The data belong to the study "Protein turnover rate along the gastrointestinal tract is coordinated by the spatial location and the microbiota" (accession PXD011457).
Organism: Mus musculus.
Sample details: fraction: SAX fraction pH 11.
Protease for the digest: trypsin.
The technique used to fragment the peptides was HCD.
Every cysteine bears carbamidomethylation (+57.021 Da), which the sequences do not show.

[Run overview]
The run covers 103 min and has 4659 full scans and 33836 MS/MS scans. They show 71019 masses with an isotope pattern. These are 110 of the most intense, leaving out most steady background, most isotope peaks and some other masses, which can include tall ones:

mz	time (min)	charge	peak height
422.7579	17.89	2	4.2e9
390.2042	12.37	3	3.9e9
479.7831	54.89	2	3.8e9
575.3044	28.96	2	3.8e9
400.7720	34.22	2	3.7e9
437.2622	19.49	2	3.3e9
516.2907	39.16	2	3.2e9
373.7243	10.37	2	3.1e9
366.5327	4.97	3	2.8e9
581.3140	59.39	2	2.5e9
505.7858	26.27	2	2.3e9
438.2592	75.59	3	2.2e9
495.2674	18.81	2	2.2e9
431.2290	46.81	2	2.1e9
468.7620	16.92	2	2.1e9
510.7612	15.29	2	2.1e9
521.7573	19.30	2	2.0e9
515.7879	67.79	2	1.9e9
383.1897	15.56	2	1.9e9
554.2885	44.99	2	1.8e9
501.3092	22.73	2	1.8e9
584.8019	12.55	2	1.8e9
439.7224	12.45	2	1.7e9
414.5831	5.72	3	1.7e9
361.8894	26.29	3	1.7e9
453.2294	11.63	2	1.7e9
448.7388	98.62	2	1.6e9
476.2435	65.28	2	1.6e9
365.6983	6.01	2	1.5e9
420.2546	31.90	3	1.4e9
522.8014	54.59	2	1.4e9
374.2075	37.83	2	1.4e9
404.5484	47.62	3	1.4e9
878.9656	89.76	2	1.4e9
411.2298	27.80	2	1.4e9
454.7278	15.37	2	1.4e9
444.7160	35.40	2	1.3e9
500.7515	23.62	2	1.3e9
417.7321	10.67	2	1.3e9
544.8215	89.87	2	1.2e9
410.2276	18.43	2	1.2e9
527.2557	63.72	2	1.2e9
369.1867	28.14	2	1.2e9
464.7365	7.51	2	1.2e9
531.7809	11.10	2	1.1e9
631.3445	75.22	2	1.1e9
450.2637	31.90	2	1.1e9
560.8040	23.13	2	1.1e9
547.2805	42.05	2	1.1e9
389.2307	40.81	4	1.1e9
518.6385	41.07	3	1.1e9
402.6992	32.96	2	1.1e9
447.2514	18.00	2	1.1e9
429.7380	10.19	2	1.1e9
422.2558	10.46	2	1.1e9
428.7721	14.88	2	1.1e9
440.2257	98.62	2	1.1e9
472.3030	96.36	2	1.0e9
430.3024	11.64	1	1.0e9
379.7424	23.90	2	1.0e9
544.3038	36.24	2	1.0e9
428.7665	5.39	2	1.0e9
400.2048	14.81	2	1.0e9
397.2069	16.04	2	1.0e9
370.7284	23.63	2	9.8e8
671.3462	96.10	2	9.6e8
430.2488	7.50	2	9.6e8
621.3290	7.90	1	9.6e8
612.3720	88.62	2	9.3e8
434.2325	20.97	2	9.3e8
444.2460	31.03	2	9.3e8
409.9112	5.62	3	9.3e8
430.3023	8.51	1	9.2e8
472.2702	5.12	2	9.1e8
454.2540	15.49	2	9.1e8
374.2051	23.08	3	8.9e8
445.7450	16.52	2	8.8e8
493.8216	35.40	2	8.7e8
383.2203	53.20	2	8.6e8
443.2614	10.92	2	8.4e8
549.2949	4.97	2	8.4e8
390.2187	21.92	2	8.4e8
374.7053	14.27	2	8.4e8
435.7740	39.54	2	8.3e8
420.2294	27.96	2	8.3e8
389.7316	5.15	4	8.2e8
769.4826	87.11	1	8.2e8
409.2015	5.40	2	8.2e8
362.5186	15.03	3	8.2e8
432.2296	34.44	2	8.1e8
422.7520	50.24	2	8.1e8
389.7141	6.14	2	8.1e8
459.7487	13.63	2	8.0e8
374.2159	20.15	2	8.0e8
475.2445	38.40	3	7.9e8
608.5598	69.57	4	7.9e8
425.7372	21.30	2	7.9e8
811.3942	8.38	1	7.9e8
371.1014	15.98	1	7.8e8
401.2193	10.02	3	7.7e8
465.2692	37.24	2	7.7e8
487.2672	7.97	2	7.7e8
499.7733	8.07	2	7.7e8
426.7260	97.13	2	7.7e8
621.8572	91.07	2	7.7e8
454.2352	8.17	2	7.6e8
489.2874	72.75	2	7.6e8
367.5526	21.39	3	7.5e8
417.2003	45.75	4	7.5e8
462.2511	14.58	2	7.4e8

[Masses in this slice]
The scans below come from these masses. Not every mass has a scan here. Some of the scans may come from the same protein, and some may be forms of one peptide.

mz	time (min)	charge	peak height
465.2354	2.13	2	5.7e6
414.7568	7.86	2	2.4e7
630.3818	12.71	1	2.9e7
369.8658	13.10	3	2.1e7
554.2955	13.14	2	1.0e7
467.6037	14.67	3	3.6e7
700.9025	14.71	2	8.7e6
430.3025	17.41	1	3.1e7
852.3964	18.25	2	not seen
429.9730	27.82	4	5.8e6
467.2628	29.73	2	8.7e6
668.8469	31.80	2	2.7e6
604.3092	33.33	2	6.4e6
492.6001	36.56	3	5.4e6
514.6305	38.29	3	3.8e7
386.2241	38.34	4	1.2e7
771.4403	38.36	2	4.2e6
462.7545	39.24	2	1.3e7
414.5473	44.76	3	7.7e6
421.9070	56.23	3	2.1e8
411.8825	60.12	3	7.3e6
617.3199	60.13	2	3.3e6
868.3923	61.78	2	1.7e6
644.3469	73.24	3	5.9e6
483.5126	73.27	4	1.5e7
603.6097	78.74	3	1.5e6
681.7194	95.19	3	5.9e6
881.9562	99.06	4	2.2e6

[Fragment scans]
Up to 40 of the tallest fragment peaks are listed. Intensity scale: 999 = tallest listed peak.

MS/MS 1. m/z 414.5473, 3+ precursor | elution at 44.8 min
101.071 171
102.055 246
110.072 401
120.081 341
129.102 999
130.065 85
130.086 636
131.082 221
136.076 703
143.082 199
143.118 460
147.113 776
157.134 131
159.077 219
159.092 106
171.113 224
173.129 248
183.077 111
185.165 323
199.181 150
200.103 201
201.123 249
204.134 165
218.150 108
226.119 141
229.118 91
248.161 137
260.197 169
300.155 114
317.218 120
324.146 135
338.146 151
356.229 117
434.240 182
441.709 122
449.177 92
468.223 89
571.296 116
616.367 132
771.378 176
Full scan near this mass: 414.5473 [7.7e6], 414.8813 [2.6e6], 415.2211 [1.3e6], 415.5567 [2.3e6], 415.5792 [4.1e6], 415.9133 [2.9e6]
Peak assignments:
y1 147.113
y2 248.161
y3 434.240
y4 571.296
y6 771.378
b2 159.077
y1-18 129.102
y1-17 130.086
y7-17^2 441.709
a2 131.082
internal AEH 338.146
imm(Q) 101.071
imm(E) 102.055
imm(H) 110.072
imm(W) 159.092
Plausible peptides:
  TGLAQAEHWTK	0.99

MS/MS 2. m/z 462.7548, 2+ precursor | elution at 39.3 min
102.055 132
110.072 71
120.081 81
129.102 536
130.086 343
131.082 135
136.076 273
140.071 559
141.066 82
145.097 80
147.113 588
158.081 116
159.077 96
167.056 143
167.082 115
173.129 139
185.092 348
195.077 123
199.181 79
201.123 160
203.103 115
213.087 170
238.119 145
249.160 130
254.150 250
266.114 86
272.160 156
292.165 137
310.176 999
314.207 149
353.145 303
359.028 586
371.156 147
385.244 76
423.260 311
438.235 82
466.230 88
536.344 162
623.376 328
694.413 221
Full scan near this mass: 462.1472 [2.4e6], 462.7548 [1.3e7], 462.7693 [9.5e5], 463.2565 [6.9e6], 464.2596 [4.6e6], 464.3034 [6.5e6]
Peak assignments:
y1 147.113
y2 310.176
y3 423.260
y4 536.344
y5 623.376
y6 694.413
y1-18 129.102
y1-17 130.086
y2-18 292.165
b2-18 213.087
b4-18 371.156
a1 102.055
a2 203.103
internal AS-28 131.082
internal AS-18 141.066
internal AS 159.077
internal SL-28 173.129
internal SL 201.123
internal ASL-18 254.150
internal ASL 272.160
internal SLI 314.207
internal ASLI 385.244
imm(Y) 136.076
Plausible peptides:
  ETASLIYK	0.99

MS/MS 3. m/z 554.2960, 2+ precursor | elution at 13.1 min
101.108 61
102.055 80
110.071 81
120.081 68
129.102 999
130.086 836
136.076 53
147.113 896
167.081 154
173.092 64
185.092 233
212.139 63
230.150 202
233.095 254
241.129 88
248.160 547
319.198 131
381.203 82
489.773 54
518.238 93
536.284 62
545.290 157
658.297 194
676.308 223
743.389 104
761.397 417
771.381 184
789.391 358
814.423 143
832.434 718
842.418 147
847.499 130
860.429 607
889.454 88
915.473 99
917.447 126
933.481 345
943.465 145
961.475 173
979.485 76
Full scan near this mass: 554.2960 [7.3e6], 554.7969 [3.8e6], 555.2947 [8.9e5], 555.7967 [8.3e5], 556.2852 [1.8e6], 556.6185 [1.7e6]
Peak assignments:
y1 147.113
y2 248.160
y3 319.198
y8 847.499
y9^2 489.773
b4 518.238
b6 676.308
b7 789.391
b8 860.429
b9 961.475
y1-18 129.102
y1-17 130.086
y2-18 230.150
b6-18 658.297
b7-18 771.381
b8-18 842.418
b9-18 943.465
a1 102.055
a2 233.095
a7 761.397
a8 832.434
a9 933.481
parent-18^2 545.290
internal AT 173.092
imm(K) 101.108
Plausible peptides:
  EMTRTGLATK	0.99

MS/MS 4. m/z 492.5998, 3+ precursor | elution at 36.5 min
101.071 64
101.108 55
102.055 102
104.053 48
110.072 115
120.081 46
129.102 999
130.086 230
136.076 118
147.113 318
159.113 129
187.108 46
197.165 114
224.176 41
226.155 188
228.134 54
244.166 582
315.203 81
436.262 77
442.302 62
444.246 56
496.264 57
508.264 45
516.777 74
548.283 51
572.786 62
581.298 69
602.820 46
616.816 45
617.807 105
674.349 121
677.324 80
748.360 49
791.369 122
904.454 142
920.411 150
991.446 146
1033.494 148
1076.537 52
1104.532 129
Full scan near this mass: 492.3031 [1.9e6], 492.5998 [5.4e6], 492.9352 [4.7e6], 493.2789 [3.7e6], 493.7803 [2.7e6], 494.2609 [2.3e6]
Peak assignments:
y1 147.113
y2 244.166
y3 315.203
y4 444.246
y8^2 496.264
y10^2 617.807
y11^2 674.349
b8^2 516.777
b9^2 581.298
b10^2 616.816
y1-18 129.102
y1-17 130.086
y2-18 226.155
b2-18 224.176
b8-17^2 508.264
b9-17^2 572.786
a1 101.108
internal YRLD 548.283
imm(E) 102.055
imm(Y) 136.076
Plausible peptides:
  KLNEYRLDEAPK	0.99

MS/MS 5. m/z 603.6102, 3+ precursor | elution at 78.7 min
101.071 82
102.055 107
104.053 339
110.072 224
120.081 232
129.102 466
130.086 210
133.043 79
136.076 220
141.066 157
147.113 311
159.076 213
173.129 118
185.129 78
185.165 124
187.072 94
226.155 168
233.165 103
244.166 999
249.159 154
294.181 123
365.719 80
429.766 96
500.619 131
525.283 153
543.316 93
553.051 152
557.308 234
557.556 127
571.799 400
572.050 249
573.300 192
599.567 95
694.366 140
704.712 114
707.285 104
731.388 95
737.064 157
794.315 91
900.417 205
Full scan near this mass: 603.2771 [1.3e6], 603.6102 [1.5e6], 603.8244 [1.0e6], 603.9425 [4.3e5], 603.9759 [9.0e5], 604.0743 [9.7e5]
Peak assignments:
y1 147.113
y2 244.166
y6 707.285
y7 794.315
b9 900.417
y1-18 129.102
y1-17 130.086
y2-18 226.155
imm(M) 104.053
imm(C(cam)) 133.043
Plausible peptides:
  GGMGPRMVNLSGCMDPK picked at isotope +2	0.90

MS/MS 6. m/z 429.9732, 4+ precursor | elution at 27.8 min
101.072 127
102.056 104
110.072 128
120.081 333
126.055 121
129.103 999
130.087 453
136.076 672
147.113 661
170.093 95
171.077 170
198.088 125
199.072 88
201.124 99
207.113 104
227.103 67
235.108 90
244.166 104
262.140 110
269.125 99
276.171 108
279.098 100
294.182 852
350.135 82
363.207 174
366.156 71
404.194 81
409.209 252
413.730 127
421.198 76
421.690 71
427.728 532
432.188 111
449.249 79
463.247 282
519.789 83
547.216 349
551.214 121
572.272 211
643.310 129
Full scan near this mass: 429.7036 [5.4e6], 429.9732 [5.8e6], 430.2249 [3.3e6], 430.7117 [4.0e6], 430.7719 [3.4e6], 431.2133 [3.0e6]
Peak assignments: -
Plausible peptides: unassigned

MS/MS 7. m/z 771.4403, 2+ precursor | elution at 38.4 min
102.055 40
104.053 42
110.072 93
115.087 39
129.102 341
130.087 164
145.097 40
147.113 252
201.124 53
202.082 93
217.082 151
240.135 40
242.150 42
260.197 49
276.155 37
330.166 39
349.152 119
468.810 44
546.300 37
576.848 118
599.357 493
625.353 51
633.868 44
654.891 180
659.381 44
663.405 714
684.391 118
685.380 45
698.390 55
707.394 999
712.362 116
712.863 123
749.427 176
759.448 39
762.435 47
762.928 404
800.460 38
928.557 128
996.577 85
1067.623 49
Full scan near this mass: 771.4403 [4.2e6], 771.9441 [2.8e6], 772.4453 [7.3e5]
Peak assignments:
y1 147.113
y2 276.155
y4 546.300
y5 659.381
y8 928.557
y11^2 663.405
b2 217.082
b3 330.166
b9 996.577
b10^2 576.848
b11^2 633.868
b12^2 698.390
y1-18 129.102
y1-17 130.087
y9-17 1067.623
y11-17^2 654.891
b11-17^2 625.353
parent-18^2 762.435
parent-17^2 762.928
internal IQ 242.150
imm(E) 102.055
Plausible peptides:
  TDIQRGLVLRNEK	0.99

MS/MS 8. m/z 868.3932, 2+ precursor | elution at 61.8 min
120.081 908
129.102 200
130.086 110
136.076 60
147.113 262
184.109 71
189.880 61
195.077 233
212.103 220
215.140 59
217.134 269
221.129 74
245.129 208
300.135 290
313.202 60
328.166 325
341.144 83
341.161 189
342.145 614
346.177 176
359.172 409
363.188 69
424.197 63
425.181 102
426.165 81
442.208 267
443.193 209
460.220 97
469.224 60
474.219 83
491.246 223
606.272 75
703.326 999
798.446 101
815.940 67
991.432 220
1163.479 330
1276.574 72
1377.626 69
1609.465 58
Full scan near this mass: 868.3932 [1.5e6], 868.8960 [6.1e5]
Peak assignments:
y1 147.113
y3 363.188
y4 491.246
y5 606.272
y6 703.326
y9 991.432
y11 1163.479
y12 1276.574
y13 1377.626
b2 212.103
b3 359.172
b4 460.220
y1-18 129.102
y1-17 130.086
y4-17 474.219
b2-17 195.077
b3-18 341.161
b3-17 342.145
b4-18 442.208
b4-17 443.193
a2 184.109
internal TL 215.140
internal PF-28 217.134
internal PF 245.129
internal PFT-18 328.166
internal PDQ 341.144
internal PFT 346.177
imm(F) 120.081
Plausible peptides:
  NPFTLGDSSNPDQSEK	0.99

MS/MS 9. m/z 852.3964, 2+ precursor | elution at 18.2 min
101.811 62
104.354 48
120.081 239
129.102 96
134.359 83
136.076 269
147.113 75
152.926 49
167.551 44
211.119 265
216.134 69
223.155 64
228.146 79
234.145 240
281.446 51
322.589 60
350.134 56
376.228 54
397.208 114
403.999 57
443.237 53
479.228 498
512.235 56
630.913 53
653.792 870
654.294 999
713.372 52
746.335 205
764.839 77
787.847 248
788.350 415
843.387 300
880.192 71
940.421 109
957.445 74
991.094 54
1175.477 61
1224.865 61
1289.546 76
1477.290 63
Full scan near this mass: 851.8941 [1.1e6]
Peak assignments:
y1 147.113
y2 234.145
y3 397.208
y4 512.235
y6 746.335
b2 228.146
b4 443.237
b8 957.445
b8^2 479.228
b11^2 653.792
y1-18 129.102
y2-18 216.134
b2-17 211.119
b8-17 940.421
b11-17 1289.546
parent-17^2 843.387
internal DSF 350.134
imm(F) 120.081
imm(Y) 136.076
b11^2+i 654.294
Plausible peptides:
  ARSQNREDSFDYSK picked at isotope +1	0.99

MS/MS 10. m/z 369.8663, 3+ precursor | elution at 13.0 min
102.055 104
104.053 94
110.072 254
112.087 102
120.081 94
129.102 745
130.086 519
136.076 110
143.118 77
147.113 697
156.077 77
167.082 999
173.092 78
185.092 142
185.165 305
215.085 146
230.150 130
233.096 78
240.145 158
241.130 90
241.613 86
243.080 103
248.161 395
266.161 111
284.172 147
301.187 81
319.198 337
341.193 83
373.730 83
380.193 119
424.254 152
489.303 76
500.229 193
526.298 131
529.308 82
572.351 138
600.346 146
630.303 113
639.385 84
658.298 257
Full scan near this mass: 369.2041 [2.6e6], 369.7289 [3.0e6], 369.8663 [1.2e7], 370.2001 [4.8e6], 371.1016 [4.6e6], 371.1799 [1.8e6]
The same neutral mass as scan 3, in a different charge state and at about the same time. Shared peaks include scan 3's y1, y2 and y3.
Peak assignments:
y1 147.113
y2 248.161
y3 319.198
y5 489.303
y7^2 373.730
y8^2 424.254
y1-18 129.102
y1-17 130.086
y2-18 230.150
y3-18 301.187
b2-18 243.080
b4-18 500.229
b6-18 658.298
a1 102.055
a2 233.096
internal AT 173.092
imm(M) 104.053
imm(R-17) 112.087
Plausible peptides:
  EMTRTGLATK	0.99

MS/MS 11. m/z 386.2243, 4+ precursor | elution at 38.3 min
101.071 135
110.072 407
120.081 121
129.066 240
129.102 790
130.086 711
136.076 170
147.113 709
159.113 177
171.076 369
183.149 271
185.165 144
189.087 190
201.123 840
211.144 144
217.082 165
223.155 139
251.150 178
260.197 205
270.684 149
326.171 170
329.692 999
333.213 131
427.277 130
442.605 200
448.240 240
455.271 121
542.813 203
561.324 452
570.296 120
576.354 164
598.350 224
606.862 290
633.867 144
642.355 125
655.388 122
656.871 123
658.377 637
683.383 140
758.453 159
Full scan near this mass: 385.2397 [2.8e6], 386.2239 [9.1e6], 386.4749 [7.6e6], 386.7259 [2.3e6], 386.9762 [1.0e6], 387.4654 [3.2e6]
Same neutral mass as scan 7, in a different charge state and at about the same time. The peaks in common include scan 7's b2, b11^2 and y1.
Peak assignments:
y1 147.113
y6 758.453
y10^2 606.862
y11^3 442.605
b2 217.082
b11^2 633.867
y1-18 129.102
y1-17 130.086
y5-17 642.355
y10-17^2 598.350
a2 189.087
internal IQRG 455.271
imm(Q) 101.071
Plausible peptides:
  TDIQRGLVLRNEK	0.90

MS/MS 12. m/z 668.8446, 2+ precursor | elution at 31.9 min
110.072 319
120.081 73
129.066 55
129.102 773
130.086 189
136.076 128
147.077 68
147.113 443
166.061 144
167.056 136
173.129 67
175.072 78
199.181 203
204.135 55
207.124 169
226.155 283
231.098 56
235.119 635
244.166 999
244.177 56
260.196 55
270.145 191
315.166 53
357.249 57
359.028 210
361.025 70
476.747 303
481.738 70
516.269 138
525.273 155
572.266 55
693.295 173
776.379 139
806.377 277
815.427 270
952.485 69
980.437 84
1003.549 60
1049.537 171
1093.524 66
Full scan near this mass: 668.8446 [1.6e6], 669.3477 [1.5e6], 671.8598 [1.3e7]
Peak assignments:
y1 147.113
y2 244.166
y3 357.249
y7 815.427
y8 952.485
y8^2 476.747
y9 1049.537
y9^2 525.273
b2 175.072
b9 980.437
b10 1093.524
y1-18 129.102
y1-17 130.086
y2-18 226.155
y9-18^2 516.269
b3-18 270.145
a2 147.077
internal PH-28 207.124
internal PH 235.119
internal PHSQEN 693.295
imm(H) 110.072
Plausible peptides:
  SSLPHSQENLPK	0.99

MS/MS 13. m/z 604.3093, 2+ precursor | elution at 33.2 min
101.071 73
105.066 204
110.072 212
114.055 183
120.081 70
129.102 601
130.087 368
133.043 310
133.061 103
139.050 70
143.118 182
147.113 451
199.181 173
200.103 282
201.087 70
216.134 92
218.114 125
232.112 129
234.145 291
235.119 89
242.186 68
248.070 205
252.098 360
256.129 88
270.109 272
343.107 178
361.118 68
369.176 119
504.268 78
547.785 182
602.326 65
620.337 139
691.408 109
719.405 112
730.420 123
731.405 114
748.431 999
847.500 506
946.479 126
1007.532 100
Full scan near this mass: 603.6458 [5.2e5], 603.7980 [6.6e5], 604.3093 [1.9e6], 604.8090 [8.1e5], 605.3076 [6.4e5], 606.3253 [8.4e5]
Peak assignments:
y1 147.113
y2 234.145
y6 691.408
y7 748.431
y8 847.500
y9 1007.532
y9^2 504.268
y10^2 547.785
b1 114.055
b2 201.087
b3 361.118
y1-18 129.102
y1-17 130.087
y2-18 216.134
y7-18 730.420
y7-17 731.405
b3-18 343.107
internal SC 248.070
imm(C(cam)) 133.043
Plausible peptides:
  (+42.01)-ASCVGSRTLSK	0.99

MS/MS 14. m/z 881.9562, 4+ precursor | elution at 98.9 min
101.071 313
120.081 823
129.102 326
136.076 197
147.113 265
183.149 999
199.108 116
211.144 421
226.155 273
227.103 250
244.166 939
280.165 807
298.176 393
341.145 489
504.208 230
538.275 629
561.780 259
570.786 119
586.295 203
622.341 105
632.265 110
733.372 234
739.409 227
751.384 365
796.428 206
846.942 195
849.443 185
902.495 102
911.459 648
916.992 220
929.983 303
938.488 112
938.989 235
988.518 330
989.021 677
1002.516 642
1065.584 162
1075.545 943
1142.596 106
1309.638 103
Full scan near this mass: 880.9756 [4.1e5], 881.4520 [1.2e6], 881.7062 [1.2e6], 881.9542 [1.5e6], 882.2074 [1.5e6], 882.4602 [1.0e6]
Peak assignments:
y1 147.113
y2 244.166
y7 849.443
y9 1075.545
y9^2 538.275
y11 1309.638
b6 586.295
b8 796.428
b9 911.459
b11^2 570.786
b18^2 938.488
b19^2 1002.516
y1-18 129.102
y2-18 226.155
y13-18^2 751.384
b11-18^2 561.780
b18-17^2 929.983
b22-17^2 1142.596
internal LP-28 183.149
internal PE-28 199.108
internal LP 211.144
internal PE 227.103
internal SLP-18 280.165
internal SLP 298.176
internal PEN 341.145
internal PENY 504.208
internal PENYQ 632.265
imm(Q) 101.071
imm(F) 120.081
imm(Y) 136.076
b18^2+i 938.989
Plausible peptides:
  GDGRSLPLDQTLPRQGPSQPLSFPENYQSLPK picked at isotope +2	0.90

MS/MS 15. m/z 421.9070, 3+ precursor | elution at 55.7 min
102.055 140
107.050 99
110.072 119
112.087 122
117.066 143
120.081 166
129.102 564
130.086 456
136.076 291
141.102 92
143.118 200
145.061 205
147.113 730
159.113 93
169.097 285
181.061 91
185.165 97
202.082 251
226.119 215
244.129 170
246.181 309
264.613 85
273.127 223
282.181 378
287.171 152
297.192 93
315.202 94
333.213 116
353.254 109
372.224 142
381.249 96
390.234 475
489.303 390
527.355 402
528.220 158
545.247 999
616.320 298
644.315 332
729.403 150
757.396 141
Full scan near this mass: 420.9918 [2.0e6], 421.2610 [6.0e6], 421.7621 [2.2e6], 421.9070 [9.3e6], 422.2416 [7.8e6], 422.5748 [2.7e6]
Peak assignments:
y1 147.113
y2 246.181
y3 333.213
y4 390.234
y5 489.303
y1-18 129.102
y1-17 130.086
y3-18 315.202
y4-18 372.224
b4-18 545.247
b4-18^2 273.127
b5-18 644.315
b6-18 757.396
a1 102.055
internal GS-28 117.066
internal GS 145.061
internal VGS-18 226.119
internal VGS 244.129
imm(R-17) 112.087
imm(Y) 136.076
Plausible peptides:
  ENYRVLVGSVK	0.99

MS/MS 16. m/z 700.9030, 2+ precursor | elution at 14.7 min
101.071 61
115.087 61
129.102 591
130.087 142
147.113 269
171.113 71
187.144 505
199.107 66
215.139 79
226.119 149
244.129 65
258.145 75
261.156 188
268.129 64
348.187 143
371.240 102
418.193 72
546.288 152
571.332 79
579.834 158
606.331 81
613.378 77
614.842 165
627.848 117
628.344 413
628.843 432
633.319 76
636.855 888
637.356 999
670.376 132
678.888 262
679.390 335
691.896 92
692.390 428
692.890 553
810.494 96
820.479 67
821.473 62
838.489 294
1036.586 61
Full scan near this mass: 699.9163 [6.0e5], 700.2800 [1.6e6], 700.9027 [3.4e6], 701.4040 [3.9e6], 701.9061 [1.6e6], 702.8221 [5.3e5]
Peak assignments:
y1 147.113
y2 261.156
y3 348.187
y5 546.288
y6 633.319
b2 215.139
b3 371.240
b11^2 627.848
y1-18 129.102
y1-17 130.087
y2-17 244.129
b7-17 838.489
b9-17 1036.586
a2 187.144
parent-18^2 691.896
parent-17^2 692.390
imm(Q) 101.071
parent-17^2+i 692.890
Plausible peptides:
  TIRQRLSPTSNK	0.99

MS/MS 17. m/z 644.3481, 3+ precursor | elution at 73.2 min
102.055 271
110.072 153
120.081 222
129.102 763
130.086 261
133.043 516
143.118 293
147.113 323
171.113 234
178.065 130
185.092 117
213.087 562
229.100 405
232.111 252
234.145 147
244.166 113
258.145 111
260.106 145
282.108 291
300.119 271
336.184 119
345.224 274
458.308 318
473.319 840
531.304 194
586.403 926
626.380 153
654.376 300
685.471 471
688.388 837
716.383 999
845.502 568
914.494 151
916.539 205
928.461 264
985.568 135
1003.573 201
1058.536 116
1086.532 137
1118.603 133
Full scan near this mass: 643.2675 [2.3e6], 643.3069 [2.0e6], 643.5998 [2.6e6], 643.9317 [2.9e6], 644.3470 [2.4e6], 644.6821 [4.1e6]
Peak assignments:
y1 147.113
y4 473.319
y5 586.403
y6 685.471
y7 845.502
y8 916.539
y9 1003.573
y10 1118.603
b5 531.304
b7 716.383
b9 928.461
b11 1086.532
y1-18 129.102
y1-17 130.086
y9-18 985.568
a7 688.388
a11 1058.536
internal IG-28 143.118
internal IG 171.113
internal PD-28 185.092
internal PD 213.087
internal CV-28 232.111
internal CV 260.106
internal PDS-18 282.108
internal PDS 300.119
imm(F) 120.081
imm(C(cam)) 133.043
Plausible peptides:
  GRVFANAPDSACVIGLRK	0.99

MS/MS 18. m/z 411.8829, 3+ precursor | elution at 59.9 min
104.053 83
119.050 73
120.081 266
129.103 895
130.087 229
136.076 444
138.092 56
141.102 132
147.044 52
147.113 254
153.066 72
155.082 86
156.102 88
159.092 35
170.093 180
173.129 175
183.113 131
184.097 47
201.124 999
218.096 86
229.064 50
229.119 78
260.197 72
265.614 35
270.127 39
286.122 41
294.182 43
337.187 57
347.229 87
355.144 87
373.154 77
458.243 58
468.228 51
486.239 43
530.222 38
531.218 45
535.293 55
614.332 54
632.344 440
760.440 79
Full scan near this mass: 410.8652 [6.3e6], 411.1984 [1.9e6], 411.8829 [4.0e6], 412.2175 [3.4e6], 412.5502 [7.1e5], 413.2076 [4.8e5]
Peak assignments:
y1 147.113
y2 260.197
y3 347.229
y5 535.293
y6 632.344
y7 760.440
b2 229.119
y1-18 129.103
y1-17 130.087
y6-18 614.332
a2 201.124
internal PG 155.082
internal PGM 286.122
internal PGMS 373.154
internal PGMSL 486.239
imm(M) 104.053
Plausible peptides:
  DLNMKPGMSLK	0.99

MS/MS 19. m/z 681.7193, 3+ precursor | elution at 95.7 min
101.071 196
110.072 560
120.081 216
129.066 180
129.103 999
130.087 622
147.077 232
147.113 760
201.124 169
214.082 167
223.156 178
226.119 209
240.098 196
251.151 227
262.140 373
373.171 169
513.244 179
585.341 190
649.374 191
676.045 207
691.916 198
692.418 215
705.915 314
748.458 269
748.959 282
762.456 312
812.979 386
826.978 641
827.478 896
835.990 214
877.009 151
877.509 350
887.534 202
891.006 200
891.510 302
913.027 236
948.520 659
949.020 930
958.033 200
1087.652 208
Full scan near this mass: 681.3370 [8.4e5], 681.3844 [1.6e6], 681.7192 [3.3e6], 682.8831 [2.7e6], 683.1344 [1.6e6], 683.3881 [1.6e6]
Peak assignments:
y1 147.113
y2 262.140
b11^2 585.341
b12^2 649.374
b13^2 705.915
b14^2 762.456
b15^2 826.978
b16^2 891.006
b17^2 948.520
y1-18 129.103
y1-17 130.087
y3-17 373.171
b3-18 214.082
a2 147.077
imm(Q) 101.071
b15^2+i 827.478
b16^2+i 891.510
b17^2+i 949.020
Plausible peptides:
  SSGVVRLNTVRQIIEQDK picked at isotope +1	0.90

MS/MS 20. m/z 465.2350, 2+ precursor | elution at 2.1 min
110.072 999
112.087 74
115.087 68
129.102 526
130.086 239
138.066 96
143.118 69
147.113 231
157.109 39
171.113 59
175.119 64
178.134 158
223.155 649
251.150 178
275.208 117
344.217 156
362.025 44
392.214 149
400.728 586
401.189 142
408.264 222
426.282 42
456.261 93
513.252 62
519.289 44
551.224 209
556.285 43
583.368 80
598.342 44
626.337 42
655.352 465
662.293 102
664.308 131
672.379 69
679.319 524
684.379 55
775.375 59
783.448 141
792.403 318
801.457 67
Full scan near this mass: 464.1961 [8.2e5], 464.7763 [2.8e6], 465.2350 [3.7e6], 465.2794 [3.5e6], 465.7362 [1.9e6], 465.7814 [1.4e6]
Peak assignments:
y1 147.113
y4 519.289
y5 679.319
y6 792.403
b2 251.150
y1-18 129.102
y1-17 130.086
y5-17 662.293
y6-17 775.375
a2 223.155
imm(H) 110.072
imm(R-17) 112.087
Plausible peptides:
  HICSREK	0.98

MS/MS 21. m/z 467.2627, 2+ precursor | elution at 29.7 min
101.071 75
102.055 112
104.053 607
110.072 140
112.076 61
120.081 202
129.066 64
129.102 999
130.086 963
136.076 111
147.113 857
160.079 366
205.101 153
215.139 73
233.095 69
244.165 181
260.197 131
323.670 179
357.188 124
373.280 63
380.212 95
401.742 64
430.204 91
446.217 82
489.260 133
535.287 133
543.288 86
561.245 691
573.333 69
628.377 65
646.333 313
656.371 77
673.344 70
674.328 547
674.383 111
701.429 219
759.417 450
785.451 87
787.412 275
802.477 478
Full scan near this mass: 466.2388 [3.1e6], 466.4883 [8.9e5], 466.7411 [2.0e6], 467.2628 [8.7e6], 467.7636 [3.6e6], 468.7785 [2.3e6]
Peak assignments:
y1 147.113
y2 260.197
y3 373.280
y6 701.429
y7 802.477
y7^2 401.742
b2 233.095
b4 446.217
b5 561.245
b6 674.328
b7 787.412
y1-18 129.102
y1-17 130.086
y7-17 785.451
a2 205.101
a6 646.333
a7 759.417
internal TGRD 430.204
imm(M) 104.053
Plausible peptides:
  MTGRDLLK	0.99

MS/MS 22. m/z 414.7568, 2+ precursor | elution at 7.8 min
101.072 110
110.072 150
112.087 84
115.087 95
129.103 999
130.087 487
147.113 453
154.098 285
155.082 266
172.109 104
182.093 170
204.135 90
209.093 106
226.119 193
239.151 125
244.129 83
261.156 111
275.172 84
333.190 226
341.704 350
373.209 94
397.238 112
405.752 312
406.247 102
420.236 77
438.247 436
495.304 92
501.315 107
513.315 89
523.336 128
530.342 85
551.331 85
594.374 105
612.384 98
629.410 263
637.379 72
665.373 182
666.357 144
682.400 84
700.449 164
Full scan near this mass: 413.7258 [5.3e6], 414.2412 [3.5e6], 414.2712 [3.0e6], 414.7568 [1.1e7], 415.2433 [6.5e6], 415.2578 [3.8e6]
Peak assignments:
y1 147.113
y2 261.156
y4 530.342
y5 629.410
y6 700.449
b6 682.400
b6^2 341.704
y1-18 129.103
y1-17 130.087
y2-17 244.129
y4-17 513.315
y5-17 612.384
b2-18 182.093
b4-17 438.247
b5-17 551.331
b6-17 665.373
b6-17^2 333.190
a1 101.072
a2 172.109
parent-18^2 405.752
parent-17^2 406.247
imm(R-17) 112.087
Plausible peptides:
  QAVRINK	0.99

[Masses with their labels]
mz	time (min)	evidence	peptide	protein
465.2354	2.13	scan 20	HICSREK	Samhd1
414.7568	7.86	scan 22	QAVRINK	Samhd1
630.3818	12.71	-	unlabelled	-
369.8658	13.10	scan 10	EMTRTGLATK	Tjp2
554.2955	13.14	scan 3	EMTRTGLATK	Tjp2
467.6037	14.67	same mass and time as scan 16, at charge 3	TIRQRLSPTSNK	Tjp2
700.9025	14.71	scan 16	TIRQRLSPTSNK	Tjp2
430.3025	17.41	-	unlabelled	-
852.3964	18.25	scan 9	ARSQNREDSFDYSK picked at isotope +1	Tjp2
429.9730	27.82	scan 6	unlabelled	-
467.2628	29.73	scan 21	MTGRDLLK	Plekha7
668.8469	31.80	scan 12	SSLPHSQENLPK	Irf3
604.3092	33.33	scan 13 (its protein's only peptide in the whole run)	(+42.01)-ASCVGSRTLSK	Ptdss1 (rests on one peptide)
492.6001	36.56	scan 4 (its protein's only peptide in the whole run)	KLNEYRLDEAPK	Atg7 (rests on one peptide)
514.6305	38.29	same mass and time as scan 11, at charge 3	TDIQRGLVLRNEK	Pfkl
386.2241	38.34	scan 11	TDIQRGLVLRNEK	Pfkl
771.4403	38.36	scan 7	TDIQRGLVLRNEK	Pfkl
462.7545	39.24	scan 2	ETASLIYK	Ggh
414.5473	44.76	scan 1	TGLAQAEHWTK	Plekha7
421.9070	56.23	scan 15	ENYRVLVGSVK	Plekha7
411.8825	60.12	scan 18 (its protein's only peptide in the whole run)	DLNMKPGMSLK	Lgals2 (rests on one peptide)
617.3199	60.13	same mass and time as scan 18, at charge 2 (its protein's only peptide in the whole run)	DLNMKPGMSLK	Lgals2 (rests on one peptide)
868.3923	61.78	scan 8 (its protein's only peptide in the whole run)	NPFTLGDSSNPDQSEK	Zpr1 (rests on one peptide)
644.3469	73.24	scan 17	GRVFANAPDSACVIGLRK	Pfkl
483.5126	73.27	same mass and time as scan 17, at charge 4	GRVFANAPDSACVIGLRK	Pfkl
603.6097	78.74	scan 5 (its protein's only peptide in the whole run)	GGMGPRMVNLSGCMDPK picked at isotope +2	Atg7 (rests on one peptide)
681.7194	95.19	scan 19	SSGVVRLNTVRQIIEQDK picked at isotope +1	Tjp2
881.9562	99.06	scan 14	GDGRSLPLDQTLPRQGPSQPLSFPENYQSLPK picked at isotope +2	Plekha7

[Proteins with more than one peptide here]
- Scans 1, 14, 15 and 21: 4 peptides of Pleckstrin homology domain-containing family A member 7 (Plekha7, Q3UIL6). These scans cover residues 427-437, 441-472, 667-674 and 824-834 of its 1118 residues.
- Scans 3, 9, 10, 16 and 19: 4 peptides of Tight junction protein 2 (Tjp2, Q9Z0U1). These scans cover residues 311-320, 752-769, 805-816 and 980-993 of its 1167 residues.
- Scans 4 and 5: 2 peptides of Ubiquitin-like modifier-activating enzyme ATG7 (Atg7, Q9D906). These scans cover residues 30-41 and 306-322 of its 698 residues.
- Scans 7, 11 and 17: 2 peptides of ATP-dependent 6-phosphofructokinase, liver type (Pfkl, P12382). These scans cover residues 617-629 and 697-714 of its 780 residues.
- Scans 20 and 22: 2 peptides of Deoxynucleoside triphosphate triphosphohydrolase SAMHD1 (Samhd1, Q60710). These scans cover residues 391-397 and 570-576 of its 658 residues.